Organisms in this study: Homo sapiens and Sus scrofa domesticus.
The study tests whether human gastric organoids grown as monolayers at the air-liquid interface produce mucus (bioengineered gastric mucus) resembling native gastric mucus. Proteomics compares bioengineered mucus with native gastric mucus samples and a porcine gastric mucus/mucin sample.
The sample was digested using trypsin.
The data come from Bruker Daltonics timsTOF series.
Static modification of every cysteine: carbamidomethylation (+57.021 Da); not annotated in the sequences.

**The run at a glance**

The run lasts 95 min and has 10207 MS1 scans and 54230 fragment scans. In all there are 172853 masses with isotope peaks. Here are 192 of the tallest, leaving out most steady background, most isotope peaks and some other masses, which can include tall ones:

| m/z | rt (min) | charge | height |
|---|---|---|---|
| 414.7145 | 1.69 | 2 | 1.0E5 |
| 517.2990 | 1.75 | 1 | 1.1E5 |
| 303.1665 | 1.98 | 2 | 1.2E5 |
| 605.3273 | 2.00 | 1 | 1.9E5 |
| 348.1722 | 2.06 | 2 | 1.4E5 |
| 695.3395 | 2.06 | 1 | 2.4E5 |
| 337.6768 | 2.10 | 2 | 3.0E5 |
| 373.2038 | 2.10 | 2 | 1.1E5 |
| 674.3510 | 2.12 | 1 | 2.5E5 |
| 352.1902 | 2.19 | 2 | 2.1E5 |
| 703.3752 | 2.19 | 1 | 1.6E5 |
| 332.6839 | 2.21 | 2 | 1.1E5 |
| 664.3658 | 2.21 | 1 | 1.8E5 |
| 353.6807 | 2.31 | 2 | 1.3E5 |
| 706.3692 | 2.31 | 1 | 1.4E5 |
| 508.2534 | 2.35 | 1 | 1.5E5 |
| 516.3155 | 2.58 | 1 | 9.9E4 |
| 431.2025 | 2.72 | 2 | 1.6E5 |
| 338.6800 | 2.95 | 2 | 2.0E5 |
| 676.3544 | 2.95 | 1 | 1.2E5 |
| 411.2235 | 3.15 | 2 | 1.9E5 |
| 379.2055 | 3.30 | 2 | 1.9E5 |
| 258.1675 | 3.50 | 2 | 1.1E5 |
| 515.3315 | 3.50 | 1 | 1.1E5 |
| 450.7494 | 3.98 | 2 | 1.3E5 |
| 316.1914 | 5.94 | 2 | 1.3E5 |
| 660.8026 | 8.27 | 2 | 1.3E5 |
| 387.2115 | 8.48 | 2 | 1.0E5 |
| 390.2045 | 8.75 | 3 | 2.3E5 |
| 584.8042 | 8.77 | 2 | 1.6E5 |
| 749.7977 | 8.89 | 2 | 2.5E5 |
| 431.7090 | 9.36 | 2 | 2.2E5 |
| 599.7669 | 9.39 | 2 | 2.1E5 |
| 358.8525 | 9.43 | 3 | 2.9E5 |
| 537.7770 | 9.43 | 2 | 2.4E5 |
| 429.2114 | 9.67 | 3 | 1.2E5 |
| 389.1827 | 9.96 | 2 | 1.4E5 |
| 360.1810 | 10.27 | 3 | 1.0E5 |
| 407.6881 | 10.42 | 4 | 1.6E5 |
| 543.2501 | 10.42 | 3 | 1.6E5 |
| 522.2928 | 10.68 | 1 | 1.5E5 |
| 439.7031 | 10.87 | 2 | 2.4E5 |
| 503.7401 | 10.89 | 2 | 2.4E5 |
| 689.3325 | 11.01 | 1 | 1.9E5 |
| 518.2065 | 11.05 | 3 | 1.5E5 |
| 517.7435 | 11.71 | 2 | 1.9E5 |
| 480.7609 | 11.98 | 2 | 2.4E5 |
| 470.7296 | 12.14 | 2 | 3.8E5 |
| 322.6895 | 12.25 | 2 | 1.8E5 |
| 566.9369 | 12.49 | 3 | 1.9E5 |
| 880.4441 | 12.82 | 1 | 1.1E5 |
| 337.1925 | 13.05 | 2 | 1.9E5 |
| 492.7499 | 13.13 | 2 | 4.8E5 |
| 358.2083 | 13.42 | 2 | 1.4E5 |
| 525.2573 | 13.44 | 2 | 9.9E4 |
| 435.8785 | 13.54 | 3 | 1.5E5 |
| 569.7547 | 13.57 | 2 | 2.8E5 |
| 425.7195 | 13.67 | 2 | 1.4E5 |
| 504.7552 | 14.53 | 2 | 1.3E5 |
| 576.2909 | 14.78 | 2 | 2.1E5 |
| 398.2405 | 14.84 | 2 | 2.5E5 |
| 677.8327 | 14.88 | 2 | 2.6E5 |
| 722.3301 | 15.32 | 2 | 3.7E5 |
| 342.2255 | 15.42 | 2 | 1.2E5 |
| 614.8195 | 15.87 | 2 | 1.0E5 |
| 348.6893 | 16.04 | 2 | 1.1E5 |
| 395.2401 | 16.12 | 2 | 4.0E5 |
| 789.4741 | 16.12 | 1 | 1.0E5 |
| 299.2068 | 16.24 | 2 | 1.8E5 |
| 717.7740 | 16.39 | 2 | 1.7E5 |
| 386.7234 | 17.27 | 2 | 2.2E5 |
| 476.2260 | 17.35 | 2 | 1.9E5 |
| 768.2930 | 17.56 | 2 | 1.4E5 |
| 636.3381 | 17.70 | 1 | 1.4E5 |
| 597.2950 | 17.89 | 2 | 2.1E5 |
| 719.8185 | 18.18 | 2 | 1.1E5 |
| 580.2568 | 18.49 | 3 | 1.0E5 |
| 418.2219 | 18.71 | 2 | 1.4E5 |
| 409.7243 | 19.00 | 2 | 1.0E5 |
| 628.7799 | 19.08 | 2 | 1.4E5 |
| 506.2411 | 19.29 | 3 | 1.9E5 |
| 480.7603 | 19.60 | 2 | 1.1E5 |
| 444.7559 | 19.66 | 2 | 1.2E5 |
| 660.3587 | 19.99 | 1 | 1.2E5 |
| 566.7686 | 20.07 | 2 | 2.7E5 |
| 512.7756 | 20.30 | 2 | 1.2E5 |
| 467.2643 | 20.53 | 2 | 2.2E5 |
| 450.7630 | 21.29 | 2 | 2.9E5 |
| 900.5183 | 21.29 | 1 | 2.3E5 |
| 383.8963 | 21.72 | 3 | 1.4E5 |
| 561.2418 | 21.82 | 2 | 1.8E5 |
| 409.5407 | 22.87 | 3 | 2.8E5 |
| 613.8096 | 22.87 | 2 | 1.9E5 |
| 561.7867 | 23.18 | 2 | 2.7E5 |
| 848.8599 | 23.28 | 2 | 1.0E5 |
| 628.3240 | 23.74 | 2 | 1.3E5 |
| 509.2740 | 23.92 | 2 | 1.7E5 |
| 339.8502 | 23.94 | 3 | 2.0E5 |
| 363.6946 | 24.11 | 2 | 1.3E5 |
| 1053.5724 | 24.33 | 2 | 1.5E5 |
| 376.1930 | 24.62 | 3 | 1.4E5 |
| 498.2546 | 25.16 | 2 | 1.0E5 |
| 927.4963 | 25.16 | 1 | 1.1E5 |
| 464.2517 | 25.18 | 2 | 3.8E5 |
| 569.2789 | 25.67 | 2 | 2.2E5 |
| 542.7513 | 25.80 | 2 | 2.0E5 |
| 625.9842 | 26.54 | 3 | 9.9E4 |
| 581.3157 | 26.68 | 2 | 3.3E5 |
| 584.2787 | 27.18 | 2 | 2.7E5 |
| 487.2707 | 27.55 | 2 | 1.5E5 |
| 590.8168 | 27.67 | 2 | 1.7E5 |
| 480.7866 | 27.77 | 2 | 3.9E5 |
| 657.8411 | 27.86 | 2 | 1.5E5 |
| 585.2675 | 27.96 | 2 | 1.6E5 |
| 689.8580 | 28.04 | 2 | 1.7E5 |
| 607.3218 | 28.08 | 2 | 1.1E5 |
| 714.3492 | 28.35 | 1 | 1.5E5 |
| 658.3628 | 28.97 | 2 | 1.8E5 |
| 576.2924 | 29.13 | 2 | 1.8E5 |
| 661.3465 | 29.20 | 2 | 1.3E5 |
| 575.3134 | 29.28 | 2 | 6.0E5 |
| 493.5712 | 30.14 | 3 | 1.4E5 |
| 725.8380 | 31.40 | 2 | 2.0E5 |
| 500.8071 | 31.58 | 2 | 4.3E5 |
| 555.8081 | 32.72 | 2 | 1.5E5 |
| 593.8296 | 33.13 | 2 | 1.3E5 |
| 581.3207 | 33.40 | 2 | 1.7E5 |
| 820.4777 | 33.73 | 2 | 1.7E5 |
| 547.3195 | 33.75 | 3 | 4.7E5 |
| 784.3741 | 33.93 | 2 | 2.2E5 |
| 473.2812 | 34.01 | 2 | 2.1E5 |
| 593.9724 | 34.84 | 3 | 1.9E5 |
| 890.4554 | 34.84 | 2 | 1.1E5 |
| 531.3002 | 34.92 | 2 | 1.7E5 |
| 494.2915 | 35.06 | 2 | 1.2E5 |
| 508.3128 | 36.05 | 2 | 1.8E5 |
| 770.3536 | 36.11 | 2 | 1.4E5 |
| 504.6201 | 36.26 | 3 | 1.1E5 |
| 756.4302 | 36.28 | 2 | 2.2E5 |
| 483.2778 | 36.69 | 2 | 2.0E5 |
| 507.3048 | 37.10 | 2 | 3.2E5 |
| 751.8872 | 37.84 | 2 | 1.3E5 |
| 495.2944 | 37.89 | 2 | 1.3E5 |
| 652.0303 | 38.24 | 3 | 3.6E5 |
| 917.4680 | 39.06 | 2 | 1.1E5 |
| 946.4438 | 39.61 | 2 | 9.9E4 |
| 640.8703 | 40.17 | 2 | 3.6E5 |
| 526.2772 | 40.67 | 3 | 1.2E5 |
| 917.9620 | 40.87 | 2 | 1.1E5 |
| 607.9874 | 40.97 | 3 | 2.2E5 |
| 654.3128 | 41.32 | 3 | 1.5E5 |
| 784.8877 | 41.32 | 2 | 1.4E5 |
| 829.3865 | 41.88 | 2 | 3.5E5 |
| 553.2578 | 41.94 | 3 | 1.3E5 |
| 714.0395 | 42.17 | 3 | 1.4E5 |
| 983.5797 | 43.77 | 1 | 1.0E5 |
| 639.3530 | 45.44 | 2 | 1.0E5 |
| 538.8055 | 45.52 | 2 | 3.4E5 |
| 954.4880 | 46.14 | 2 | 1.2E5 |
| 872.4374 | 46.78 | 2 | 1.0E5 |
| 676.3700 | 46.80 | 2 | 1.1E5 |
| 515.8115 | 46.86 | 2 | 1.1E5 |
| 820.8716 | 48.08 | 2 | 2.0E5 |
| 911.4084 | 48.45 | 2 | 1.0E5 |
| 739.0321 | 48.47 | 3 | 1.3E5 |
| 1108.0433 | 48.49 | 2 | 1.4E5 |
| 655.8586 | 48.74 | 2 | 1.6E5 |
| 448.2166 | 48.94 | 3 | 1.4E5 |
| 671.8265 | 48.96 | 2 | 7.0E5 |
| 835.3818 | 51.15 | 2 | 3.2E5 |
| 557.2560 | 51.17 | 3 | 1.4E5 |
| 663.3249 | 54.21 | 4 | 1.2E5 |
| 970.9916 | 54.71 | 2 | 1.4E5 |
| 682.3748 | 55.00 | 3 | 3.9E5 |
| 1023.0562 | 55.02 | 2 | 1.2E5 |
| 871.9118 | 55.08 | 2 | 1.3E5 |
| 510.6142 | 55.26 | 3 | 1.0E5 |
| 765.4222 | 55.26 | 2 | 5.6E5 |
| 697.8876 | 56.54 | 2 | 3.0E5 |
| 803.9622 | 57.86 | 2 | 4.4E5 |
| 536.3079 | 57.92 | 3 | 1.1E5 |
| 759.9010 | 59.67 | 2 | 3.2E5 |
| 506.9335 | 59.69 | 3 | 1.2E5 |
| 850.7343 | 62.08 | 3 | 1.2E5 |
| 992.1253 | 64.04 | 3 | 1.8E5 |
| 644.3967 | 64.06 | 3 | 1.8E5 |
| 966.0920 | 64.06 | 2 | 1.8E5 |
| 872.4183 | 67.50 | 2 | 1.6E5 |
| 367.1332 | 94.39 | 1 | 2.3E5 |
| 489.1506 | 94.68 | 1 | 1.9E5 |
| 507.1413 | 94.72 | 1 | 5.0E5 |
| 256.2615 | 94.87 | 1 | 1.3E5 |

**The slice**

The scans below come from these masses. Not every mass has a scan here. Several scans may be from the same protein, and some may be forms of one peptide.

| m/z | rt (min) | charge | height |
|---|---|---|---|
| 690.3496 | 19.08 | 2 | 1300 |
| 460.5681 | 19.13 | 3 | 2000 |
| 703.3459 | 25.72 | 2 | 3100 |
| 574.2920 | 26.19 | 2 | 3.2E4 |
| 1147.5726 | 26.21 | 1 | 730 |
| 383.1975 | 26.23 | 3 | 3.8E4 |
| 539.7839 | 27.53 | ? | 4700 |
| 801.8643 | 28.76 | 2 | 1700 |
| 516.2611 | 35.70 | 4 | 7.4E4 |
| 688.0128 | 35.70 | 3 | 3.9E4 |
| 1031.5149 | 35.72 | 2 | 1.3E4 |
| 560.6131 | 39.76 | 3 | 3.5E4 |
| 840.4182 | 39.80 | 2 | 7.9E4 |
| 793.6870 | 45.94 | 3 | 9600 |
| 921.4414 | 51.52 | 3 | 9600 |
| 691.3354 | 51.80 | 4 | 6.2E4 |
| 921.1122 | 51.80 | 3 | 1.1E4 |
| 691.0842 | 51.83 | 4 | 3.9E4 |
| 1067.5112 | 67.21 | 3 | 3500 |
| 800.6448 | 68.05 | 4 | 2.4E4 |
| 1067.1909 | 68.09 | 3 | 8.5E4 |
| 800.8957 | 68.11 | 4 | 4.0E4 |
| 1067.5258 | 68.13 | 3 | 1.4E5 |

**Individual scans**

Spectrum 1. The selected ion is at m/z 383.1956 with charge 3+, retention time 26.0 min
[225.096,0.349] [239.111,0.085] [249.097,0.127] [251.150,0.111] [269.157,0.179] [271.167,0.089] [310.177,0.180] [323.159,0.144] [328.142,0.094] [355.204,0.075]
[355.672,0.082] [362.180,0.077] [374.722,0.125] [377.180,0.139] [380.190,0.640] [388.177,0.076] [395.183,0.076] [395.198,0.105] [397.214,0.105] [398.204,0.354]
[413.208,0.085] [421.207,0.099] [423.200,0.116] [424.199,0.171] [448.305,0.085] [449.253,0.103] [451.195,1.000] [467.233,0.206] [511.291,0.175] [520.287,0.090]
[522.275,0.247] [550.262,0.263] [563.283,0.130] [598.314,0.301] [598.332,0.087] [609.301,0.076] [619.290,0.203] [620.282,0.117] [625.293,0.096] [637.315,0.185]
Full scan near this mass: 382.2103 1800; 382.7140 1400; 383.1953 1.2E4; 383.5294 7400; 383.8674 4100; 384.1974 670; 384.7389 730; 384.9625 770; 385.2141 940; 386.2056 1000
Peak identities: 225.096 is b2, 251.150 is y2-H2O, 269.157 is y2, 380.190 is y3-H2O, 398.204 is y3, 423.200 is a4, 451.195 is b4, 511.291 is y4, 550.262 is b5, 598.314 is y5, 619.290 is b6-H2O
Assignment: SHPEVSIEHL [near certain, 99%]
From: Mucin-5AC (MUC5AC, P98088)

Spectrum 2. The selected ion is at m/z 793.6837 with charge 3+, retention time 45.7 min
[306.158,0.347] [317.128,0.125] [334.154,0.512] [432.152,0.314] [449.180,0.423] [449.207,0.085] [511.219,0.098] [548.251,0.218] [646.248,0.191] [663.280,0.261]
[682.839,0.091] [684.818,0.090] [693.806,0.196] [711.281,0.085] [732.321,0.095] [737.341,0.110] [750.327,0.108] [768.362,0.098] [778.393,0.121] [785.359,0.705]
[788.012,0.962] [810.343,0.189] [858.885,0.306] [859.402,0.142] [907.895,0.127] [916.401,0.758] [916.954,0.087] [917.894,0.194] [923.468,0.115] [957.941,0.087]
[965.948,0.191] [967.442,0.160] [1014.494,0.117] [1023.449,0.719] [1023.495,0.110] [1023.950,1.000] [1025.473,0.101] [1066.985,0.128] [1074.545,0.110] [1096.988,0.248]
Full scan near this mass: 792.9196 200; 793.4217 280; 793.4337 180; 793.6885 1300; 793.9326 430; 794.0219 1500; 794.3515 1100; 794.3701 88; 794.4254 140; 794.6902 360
Peak identities: 306.158 is a2, 334.154 is b2, 449.180 is b3, 511.219 is y4, 548.251 is b4, 663.280 is b5, 750.327 is y6-H2O, 768.362 is y6, 785.359 is y15^2+, 788.012 is parent-NH3^3+, 810.343 is b6, 858.885 is y16^2+, 907.895 is y17-NH3^2+, 916.401 is y17^2+, 965.948 is y18^2+, 1023.449 is y19^2+, 1023.950 is y19^2+ M+1, 1066.985 is b19^2+, 1096.988 is y20^2+
Assignment: WFDVDFPSPGPHGGDKETYNN [very likely, 90%]
From: Mucin-5AC (MUC5AC, P98088)

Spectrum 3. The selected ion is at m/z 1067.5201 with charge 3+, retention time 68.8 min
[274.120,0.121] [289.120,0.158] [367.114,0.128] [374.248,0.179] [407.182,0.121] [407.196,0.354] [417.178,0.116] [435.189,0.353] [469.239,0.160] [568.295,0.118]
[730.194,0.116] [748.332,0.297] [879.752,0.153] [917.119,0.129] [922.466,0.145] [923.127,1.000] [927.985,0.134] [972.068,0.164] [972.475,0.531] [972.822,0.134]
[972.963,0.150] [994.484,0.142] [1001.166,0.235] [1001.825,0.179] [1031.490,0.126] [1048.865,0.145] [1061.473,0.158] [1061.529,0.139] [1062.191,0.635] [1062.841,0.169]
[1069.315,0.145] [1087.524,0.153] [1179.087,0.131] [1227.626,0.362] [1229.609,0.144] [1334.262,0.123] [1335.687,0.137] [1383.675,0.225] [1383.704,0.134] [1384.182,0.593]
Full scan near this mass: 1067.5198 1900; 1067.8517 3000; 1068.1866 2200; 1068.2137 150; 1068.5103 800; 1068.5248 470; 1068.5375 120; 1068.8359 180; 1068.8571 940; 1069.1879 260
Peak identities: 407.196 is a4, 417.178 is b4-H2O, 435.189 is b4, 972.963 is y17^2+, 1031.490 is y9-NH3, 1061.529 is parent-H2O^3+, 1179.087 is y21^2+, 1227.626 is y22^2+, 1383.675 is y25^2+, 1384.182 is y25^2+ M+1
Assignment: AESFPNTPLADLGQDVICSHTEGLICLN[Deamidated]K [long shot, 20%]; alternatively AESFPNTPLADLGQ[Deamidated]DVICSHTEGLICLNK [long shot, 20%]; alternatively anything else [toss-up, 60%]
The doubt is over which residue is modified.
From: Mucin-5AC (MUC5AC, P98088), if the peptide is right

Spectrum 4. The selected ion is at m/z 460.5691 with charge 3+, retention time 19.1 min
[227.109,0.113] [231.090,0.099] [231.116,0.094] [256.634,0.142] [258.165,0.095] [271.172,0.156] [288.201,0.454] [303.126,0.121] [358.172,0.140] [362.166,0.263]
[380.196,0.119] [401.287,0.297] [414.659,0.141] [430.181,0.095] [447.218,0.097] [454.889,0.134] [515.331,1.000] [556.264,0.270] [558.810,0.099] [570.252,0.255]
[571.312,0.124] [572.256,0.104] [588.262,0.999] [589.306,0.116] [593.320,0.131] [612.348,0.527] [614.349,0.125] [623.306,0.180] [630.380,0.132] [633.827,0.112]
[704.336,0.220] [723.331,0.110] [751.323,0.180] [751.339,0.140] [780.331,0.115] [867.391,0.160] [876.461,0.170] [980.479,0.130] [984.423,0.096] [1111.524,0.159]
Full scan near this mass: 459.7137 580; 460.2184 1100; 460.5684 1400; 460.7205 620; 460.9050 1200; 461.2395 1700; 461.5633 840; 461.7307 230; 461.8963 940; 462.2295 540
Peak identities: 258.165 is y4^2+, 271.172 is y2-NH3, 288.201 is y2, 358.172 is b4, 401.287 is y3, 454.889 is parent-NH3^3+, 515.331 is y4, 570.252 is b6-H2O, 588.262 is b6, 612.348 is y5-NH3, 723.331 is a7, 751.323 is b7, 876.461 is y7-NH3
Assignment: GGDKETYNNIIR [near certain, 99%]
From: Mucin-5AC (MUC5AC, P98088)

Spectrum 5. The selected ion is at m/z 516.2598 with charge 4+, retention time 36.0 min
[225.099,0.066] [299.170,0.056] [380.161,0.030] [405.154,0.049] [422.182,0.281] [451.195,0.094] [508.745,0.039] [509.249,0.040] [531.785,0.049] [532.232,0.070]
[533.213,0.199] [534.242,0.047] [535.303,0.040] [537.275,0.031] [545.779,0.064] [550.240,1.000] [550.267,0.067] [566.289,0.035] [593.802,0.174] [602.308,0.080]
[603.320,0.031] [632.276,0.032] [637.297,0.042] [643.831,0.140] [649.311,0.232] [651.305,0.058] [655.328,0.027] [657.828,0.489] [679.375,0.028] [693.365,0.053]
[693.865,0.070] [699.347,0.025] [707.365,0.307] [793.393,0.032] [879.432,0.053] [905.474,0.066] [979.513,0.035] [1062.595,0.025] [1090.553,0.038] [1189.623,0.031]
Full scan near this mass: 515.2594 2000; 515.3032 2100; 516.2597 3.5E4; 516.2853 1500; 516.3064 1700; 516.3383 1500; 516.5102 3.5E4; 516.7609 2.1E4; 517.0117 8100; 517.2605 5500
Compared with scan 1, the neutral mass is about 914.45 Da heavier. The peaks in common include scan 1's b2, b4 and b5.
Peak identities: 225.099 is b2, 299.170 is int LGQ, 405.154 is y3-NH3, 422.182 is y3, 451.195 is b4, 508.745 is b9^2+, 509.249 is b9^2+ M+1, 532.232 is y4-H2O, 533.213 is y4-NH3, 550.240 is y4, 550.267 is b5, 593.802 is b11^2+, 632.276 is y5-NH3, 637.297 is b6, 649.311 is y5, 655.328 is int PEVSIE, 657.828 is b12^2+, 707.365 is b13^2+, 879.432 is b8
Assignment: SHPEVSIEHLGQVVQCSR [near certain, 99%]
From: Mucin-5AC (MUC5AC, P98088)

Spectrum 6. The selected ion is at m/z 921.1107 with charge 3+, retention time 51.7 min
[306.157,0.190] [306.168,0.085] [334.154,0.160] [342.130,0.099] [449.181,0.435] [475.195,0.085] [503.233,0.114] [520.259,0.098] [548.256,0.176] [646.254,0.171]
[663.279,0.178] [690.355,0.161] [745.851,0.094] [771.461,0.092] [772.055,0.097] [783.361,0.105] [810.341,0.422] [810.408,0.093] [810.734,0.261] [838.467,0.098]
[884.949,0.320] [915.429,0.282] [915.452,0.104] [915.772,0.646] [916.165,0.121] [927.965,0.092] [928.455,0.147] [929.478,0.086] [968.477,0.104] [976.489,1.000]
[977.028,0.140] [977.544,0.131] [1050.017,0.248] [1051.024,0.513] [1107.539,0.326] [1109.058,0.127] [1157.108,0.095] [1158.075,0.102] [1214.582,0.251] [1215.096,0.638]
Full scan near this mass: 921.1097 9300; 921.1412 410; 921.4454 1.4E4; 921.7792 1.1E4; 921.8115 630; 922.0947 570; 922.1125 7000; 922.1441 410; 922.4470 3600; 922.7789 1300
Relative to scan 2, this peptide measures about 382.28 Da heavier. Shared peaks include that scan's b2, b3, b4, b5 and b6. Shifted by that mass, divided by the ion's charge: scan 2's y15^2+ to 976.489 (y18^2+ here), y16^2+ to 1050.017 (y19^2+ here), y17^2+ to 1107.539 (y20^2+ here), y19^2+ to 1214.582 (y22^2+ here).
Peak identities: 306.157 is a2, 334.154 is b2, 449.181 is b3, 520.259 is a4, 548.256 is b4, 663.279 is b5, 690.355 is y12^2+, 810.341 is b6, 915.429 is parent-NH3^3+, 927.965 is y17^2+, 976.489 is y18^2+, 1050.017 is y19^2+, 1107.539 is y20^2+, 1214.582 is y22^2+
Assignment: WFDVDFPSPGPHGGDKETYNNIIR [very likely, 90%]
From: Mucin-5AC (MUC5AC, P98088)

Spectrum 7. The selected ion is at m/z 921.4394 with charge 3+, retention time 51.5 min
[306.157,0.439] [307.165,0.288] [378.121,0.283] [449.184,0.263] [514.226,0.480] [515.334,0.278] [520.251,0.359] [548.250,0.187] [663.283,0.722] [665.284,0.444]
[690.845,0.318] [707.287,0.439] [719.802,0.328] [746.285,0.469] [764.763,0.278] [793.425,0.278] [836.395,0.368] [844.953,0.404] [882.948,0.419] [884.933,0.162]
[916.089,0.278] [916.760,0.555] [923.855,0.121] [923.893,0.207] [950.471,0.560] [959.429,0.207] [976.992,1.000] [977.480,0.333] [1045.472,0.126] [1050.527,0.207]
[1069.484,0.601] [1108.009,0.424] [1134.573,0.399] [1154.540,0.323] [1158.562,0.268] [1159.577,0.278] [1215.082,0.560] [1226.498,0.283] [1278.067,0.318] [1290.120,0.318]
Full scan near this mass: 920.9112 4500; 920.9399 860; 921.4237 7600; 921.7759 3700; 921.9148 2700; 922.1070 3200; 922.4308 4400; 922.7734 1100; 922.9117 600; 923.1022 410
Relative to scan 6, the neutral mass is about 0.99 Da heavier. Shared peaks include that scan's b3, b4 and b5. Shifted by that mass, divided by the ion's charge: that scan's y12^2+ to 690.845, y18^2+ to 976.992, y19^2+ to 1050.527, y20^2+ to 1108.009, y22^2+ to 1215.082.
Peak identities: 306.157 is a2, 307.165 is y5-NH3^2+, 449.184 is b3, 515.334 is y4, 548.250 is b4, 663.283 is b5, 690.845 is y12^2+, 793.425 is y6, 836.395 is y15^2+, 884.933 is y16^2+, 976.992 is y18^2+, 1050.527 is y19^2+, 1108.009 is y20^2+, 1134.573 is y9-NH3, 1215.082 is y22^2+
Assignment: WFDVDFPSPGPHGGDKETYN[Deamidated]NIIR [likely, 80%]; alternatively WFDVDFPSPGPHGGDKETYNN[Deamidated]IIR [long shot, 5%]
The doubt is over which residue is modified.
From: Mucin-5AC (MUC5AC, P98088)

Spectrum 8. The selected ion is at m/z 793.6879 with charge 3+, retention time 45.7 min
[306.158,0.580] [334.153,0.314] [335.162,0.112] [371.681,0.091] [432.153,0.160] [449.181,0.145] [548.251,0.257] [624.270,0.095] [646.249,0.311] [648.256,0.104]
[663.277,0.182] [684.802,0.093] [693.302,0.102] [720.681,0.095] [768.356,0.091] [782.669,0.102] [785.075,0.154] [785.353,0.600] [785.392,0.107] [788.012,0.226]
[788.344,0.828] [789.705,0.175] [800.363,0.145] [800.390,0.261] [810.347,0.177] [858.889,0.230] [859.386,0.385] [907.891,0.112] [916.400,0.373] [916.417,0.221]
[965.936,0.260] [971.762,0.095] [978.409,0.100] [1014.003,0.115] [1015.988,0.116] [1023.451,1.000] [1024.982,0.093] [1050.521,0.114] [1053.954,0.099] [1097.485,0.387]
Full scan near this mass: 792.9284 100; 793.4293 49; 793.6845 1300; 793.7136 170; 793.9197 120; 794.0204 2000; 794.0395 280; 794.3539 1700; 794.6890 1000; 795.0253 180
The same precursor as scan 2 and at about the same time. The peaks in common include that scan's b5, b6, y6, y15^2+, y16^2+, y17^2+, y18^2+ and y19^2+.
Peak identities: 306.158 is a2, 334.153 is b2, 449.181 is b3, 548.251 is b4, 663.277 is b5, 684.802 is y13-NH3^2+, 693.302 is y13^2+, 768.356 is y6, 785.353 is y15^2+, 788.012 is parent-NH3^3+, 810.347 is b6, 858.889 is y16^2+, 859.386 is y16^2+ M+1, 907.891 is y17-NH3^2+, 916.400 is y17^2+, 965.936 is y18^2+, 1023.451 is y19^2+
Assignment: WFDVDFPSPGPHGGDKETYNN [very likely, 90%]
From: Mucin-5AC (MUC5AC, P98088)

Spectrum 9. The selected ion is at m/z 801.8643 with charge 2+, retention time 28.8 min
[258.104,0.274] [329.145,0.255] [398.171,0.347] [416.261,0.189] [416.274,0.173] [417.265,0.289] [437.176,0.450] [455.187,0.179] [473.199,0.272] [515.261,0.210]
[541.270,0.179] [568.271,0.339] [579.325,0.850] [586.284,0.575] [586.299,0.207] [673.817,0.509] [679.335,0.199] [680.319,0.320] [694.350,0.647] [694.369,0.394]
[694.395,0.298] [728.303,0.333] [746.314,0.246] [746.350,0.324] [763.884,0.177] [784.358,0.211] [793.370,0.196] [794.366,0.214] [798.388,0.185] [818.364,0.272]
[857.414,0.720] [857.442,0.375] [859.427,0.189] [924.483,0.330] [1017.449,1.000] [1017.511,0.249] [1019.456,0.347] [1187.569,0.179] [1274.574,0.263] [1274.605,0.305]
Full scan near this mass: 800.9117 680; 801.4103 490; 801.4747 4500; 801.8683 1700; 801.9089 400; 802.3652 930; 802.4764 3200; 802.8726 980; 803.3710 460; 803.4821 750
Peak identities: 258.104 is b2, 329.145 is b3, 398.171 is b4-H2O, 416.261 is y3, 455.187 is b5-H2O, 473.199 is b5, 568.271 is b6-H2O, 579.325 is y4, 586.284 is b6, 694.350 is y5, 728.303 is b7-H2O, 746.314 is b7, 857.414 is y6, 1017.449 is y7, 1274.574 is y10
Assignment: EQASGLCYN[Deamidated]YQIR [near certain, 99%]
From: Mucin-5AC (MUC5AC, P98088)

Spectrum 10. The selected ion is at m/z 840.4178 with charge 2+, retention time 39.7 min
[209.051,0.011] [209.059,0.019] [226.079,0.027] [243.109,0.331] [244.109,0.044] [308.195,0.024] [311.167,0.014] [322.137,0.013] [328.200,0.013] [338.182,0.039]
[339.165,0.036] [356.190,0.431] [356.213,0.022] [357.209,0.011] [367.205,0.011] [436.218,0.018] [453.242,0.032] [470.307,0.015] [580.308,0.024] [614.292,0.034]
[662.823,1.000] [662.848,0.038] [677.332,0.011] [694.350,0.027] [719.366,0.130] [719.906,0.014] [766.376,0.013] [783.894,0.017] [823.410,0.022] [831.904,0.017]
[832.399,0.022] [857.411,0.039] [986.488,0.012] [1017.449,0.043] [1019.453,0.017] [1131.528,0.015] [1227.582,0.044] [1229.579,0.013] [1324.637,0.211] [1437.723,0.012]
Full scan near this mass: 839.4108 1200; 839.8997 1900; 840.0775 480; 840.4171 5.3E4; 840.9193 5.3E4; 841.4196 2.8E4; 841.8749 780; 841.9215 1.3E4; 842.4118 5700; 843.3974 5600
Peak identities: 226.079 is b2-NH3, 243.109 is b2, 308.195 is int LPP, 328.200 is a3, 338.182 is b3-H2O, 339.165 is b3-NH3, 356.190 is b3, 436.218 is b4-NH3, 453.242 is b4, 580.308 is y4, 614.292 is y9^2+, 662.823 is y10^2+, 677.332 is y5-NH3, 694.350 is y5, 719.366 is y11^2+, 823.410 is b7, 831.904 is parent-NH3^2+, 832.399 is parent-NH3^2+ M+1, 857.411 is y6, 986.488 is b8, 1017.449 is y7, 1227.582 is y9, 1324.637 is y10, 1437.723 is y11
Assignment: NQLPPICYNYEIR [near certain, 99%]
From: Mucin-5AC (MUC5AC, P98088)

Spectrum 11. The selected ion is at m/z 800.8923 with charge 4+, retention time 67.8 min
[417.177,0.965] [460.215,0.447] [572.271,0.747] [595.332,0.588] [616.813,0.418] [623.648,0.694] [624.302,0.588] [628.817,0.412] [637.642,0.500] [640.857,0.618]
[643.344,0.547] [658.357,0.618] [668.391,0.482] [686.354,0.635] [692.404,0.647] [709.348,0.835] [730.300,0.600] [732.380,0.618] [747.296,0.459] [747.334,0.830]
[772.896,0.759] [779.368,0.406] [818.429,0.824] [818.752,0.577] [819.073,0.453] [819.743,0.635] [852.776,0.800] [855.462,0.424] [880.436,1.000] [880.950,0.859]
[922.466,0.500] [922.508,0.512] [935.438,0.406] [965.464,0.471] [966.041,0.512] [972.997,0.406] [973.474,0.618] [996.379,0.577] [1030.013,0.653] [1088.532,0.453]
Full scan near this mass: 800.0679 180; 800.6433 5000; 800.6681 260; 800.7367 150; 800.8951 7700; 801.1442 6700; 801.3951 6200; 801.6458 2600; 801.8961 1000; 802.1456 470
Peak identities: nothing assigned
Assignment: no peptide assigned

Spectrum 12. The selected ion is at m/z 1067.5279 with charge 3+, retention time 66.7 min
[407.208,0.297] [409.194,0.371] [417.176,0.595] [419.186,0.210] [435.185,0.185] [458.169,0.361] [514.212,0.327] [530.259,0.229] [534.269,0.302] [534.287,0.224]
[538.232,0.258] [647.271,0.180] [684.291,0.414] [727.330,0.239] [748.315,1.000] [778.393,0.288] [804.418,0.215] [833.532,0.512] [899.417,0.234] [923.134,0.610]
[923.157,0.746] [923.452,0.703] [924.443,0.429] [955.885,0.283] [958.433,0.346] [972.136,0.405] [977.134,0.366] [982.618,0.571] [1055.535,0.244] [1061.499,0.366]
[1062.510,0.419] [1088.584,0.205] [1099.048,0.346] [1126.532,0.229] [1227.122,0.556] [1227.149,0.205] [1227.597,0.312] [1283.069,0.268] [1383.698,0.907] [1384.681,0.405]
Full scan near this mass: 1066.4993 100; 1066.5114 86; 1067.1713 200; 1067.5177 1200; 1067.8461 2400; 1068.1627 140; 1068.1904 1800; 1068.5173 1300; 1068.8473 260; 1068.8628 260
Peak identities: 417.176 is b4-H2O, 435.185 is b4, 534.269 is y4, 647.271 is b6, 748.315 is b7, 958.433 is b9, 1061.499 is parent-H2O^3+, 1227.122 is y22^2+, 1383.698 is y25^2+
Assignment: AESFPN[Deamidated]TPLADLGQDVICSHTEGLICLNK [toss-up, 55%]; alternatively anything else [toss-up, 45%]
From: Mucin-5AC (MUC5AC, P98088), if the peptide is right

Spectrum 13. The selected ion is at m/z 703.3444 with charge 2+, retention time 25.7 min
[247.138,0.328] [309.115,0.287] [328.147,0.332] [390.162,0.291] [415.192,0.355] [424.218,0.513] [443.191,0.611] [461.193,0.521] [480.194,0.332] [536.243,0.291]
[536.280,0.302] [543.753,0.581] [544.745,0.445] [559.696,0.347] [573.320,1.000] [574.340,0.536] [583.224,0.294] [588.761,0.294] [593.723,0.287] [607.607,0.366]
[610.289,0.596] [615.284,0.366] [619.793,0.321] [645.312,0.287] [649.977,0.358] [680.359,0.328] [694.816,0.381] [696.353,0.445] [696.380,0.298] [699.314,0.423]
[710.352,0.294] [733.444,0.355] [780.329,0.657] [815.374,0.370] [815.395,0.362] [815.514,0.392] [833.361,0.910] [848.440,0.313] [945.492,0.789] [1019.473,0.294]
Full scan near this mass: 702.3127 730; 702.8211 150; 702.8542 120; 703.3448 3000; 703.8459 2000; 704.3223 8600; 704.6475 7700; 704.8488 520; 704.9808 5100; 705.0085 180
Peak identities: 390.162 is b5, 443.191 is b6-H2O, 461.193 is b6, 573.320 is y6, 833.361 is b10, 848.440 is y9, 945.492 is y10
Assignment: ASGSSAPSSTPGTVSL [very likely, 90%]
From: Mucin-5AC (MUC5AC, P98088)

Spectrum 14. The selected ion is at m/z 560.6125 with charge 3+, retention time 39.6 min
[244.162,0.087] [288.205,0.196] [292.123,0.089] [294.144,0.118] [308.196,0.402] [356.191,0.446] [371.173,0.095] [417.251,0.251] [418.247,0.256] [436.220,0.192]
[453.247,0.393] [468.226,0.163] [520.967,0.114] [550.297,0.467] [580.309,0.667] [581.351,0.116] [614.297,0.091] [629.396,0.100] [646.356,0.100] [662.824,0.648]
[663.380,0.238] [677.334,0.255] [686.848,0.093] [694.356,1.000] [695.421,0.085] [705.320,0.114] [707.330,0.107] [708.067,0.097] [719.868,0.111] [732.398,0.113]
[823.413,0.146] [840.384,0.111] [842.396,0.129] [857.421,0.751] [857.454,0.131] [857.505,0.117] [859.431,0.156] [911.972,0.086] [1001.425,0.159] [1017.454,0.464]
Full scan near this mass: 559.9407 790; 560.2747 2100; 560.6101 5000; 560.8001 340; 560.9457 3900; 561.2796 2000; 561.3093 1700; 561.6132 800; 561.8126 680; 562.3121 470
The same neutral mass as scan 10, in a different charge state and at about the same time. Recurring here: that scan's b4, b7, y4, y5, y6, y7, y9^2+ and y10^2+.
Peak identities: 288.205 is y2, 308.196 is int LPP, 356.191 is b3, 417.251 is y3, 436.220 is b4-NH3, 453.247 is b4, 468.226 is int PPIC, 550.297 is b5, 580.309 is y4, 614.297 is y9^2+, 646.356 is b6-NH3, 662.824 is y10^2+, 663.380 is b6, 677.334 is y5-NH3, 694.356 is y5, 823.413 is b7, 840.384 is y6-NH3, 857.421 is y6, 1017.454 is y7
Assignment: NQLPPICYNYEIR [near certain, 99%]
From: Mucin-5AC (MUC5AC, P98088)

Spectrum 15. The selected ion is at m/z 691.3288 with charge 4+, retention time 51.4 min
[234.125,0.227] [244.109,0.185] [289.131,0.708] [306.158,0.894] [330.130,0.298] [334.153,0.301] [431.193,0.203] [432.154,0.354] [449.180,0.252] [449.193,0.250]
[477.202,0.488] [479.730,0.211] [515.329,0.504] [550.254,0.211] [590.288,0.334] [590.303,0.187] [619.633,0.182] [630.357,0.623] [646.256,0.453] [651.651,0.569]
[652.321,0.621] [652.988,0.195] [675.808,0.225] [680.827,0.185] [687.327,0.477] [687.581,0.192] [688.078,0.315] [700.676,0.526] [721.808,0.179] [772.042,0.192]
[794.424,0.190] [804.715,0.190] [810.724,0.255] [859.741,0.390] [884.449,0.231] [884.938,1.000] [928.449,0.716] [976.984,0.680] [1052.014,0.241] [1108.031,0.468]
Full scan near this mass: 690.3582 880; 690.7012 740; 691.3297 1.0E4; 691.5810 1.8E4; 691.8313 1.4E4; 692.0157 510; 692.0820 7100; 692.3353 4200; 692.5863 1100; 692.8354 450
Compared with scan 6, this peptide measures about 0.98 Da heavier. Recurring here: that scan's b2 and b3. Moved by the same mass, divided by the ion's charge: that scan's y17^2+ to 928.449, y18^2+ to 976.984, y20^2+ to 1108.031.
Peak identities: 306.158 is a2, 330.130 is int DVD, 334.153 is b2, 449.180 is b3, 515.329 is y4, 590.288 is y16^3+, 630.357 is y5, 651.651 is y18^3+, 700.676 is y19^3+, 772.042 is y21^3+, 884.938 is y16^2+, 928.449 is y17^2+, 976.984 is y18^2+, 1108.031 is y20^2+
Assignment: WFDVDFPSPGPHGGDKETYN[Deamidated]NIIR [very likely, 85%]; alternatively anything else [long shot, 15%]
From: Mucin-5AC (MUC5AC, P98088)

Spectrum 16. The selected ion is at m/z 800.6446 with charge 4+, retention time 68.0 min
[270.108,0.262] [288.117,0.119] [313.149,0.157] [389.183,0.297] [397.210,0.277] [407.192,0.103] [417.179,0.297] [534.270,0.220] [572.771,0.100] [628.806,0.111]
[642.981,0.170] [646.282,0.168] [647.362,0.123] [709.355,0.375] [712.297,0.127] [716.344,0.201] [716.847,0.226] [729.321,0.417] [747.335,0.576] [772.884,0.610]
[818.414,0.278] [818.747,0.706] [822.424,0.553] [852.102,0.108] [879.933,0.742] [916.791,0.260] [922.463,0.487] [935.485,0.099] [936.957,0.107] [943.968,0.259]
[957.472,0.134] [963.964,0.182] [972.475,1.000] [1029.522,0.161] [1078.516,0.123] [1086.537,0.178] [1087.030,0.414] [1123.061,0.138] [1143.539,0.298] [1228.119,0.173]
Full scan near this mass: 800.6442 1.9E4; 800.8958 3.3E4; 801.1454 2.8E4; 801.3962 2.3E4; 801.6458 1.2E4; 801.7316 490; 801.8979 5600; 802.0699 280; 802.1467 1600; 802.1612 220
Peak identities: 270.108 is b3-H2O, 288.117 is b3, 397.210 is int PLAD, 417.179 is b4-H2O, 534.270 is y4, 646.282 is b6, 647.362 is y5, 716.344 is y12^2+, 716.847 is y12^2+ M+1, 729.321 is b7-H2O, 747.335 is b7, 772.884 is y13^2+, 818.414 is y22^3+, 818.747 is y22^3+ M+1, 822.424 is y14^2+, 852.102 is y23^3+, 879.933 is y15^2+, 922.463 is y25^3+, 943.968 is y16^2+, 957.472 is b9, 963.964 is y17-NH3^2+, 972.475 is y17^2+, 1086.537 is y19^2+, 1087.030 is y19^2+ M+1, 1143.539 is b11
Assignment: AESFPNTPLADLGQDVICSHTEGLICLNK [near certain, 99%]
From: Mucin-5AC (MUC5AC, P98088)

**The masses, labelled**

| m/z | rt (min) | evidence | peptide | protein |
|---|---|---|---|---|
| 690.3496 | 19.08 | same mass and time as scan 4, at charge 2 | GGDKETYNNIIR | MUC5AC |
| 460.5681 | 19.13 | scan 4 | GGDKETYNNIIR | MUC5AC |
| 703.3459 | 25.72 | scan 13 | ASGSSAPSSTPGTVSL | MUC5AC |
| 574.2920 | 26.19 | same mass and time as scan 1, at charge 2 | SHPEVSIEHL | MUC5AC |
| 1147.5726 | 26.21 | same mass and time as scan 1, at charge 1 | SHPEVSIEHL | MUC5AC |
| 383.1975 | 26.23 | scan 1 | SHPEVSIEHL | MUC5AC |
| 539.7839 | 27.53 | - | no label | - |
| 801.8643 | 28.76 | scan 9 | EQASGLCYN[Deamidated]YQIR | MUC5AC |
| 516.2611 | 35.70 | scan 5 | SHPEVSIEHLGQVVQCSR | MUC5AC |
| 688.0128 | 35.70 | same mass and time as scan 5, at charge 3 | SHPEVSIEHLGQVVQCSR | MUC5AC |
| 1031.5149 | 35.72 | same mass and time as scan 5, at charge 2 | SHPEVSIEHLGQVVQCSR | MUC5AC |
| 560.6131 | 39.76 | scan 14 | NQLPPICYNYEIR | MUC5AC |
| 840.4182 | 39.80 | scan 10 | NQLPPICYNYEIR | MUC5AC |
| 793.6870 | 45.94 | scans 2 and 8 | WFDVDFPSPGPHGGDKETYNN | MUC5AC |
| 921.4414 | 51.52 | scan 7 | WFDVDFPSPGPHGGDKETYN[Deamidated]NIIR (site uncertain) | MUC5AC |
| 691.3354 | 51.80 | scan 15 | WFDVDFPSPGPHGGDKETYN[Deamidated]NIIR | MUC5AC |
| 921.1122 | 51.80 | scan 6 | WFDVDFPSPGPHGGDKETYNNIIR | MUC5AC |
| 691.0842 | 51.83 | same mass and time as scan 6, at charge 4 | WFDVDFPSPGPHGGDKETYNNIIR | MUC5AC |
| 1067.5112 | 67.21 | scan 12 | AESFPN[Deamidated]TPLADLGQDVICSHTEGLICLNK (uncertain) | MUC5AC, if the peptide is right |
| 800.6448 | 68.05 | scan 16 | AESFPNTPLADLGQDVICSHTEGLICLNK | MUC5AC |
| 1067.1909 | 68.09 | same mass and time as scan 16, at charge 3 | AESFPNTPLADLGQDVICSHTEGLICLNK | MUC5AC |
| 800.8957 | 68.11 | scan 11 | no label | - |
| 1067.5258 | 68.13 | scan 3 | AESFPNTPLADLGQDVICSHTEGLICLN[Deamidated]K (only a guess) | MUC5AC, if the peptide is right |

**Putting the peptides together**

- Scans 1, 2, 4, 5, 6, 7, 8, 9, 10, 13, 14, 15 and 16: 9 peptides of Mucin-5AC (MUC5AC, P98088). These scans cover residues 1460-1472, 1503-1518, 1626-1667, 1752-1775 and 1796-1813 of its 5654 residues. Scans 3 and 12 may belong here too.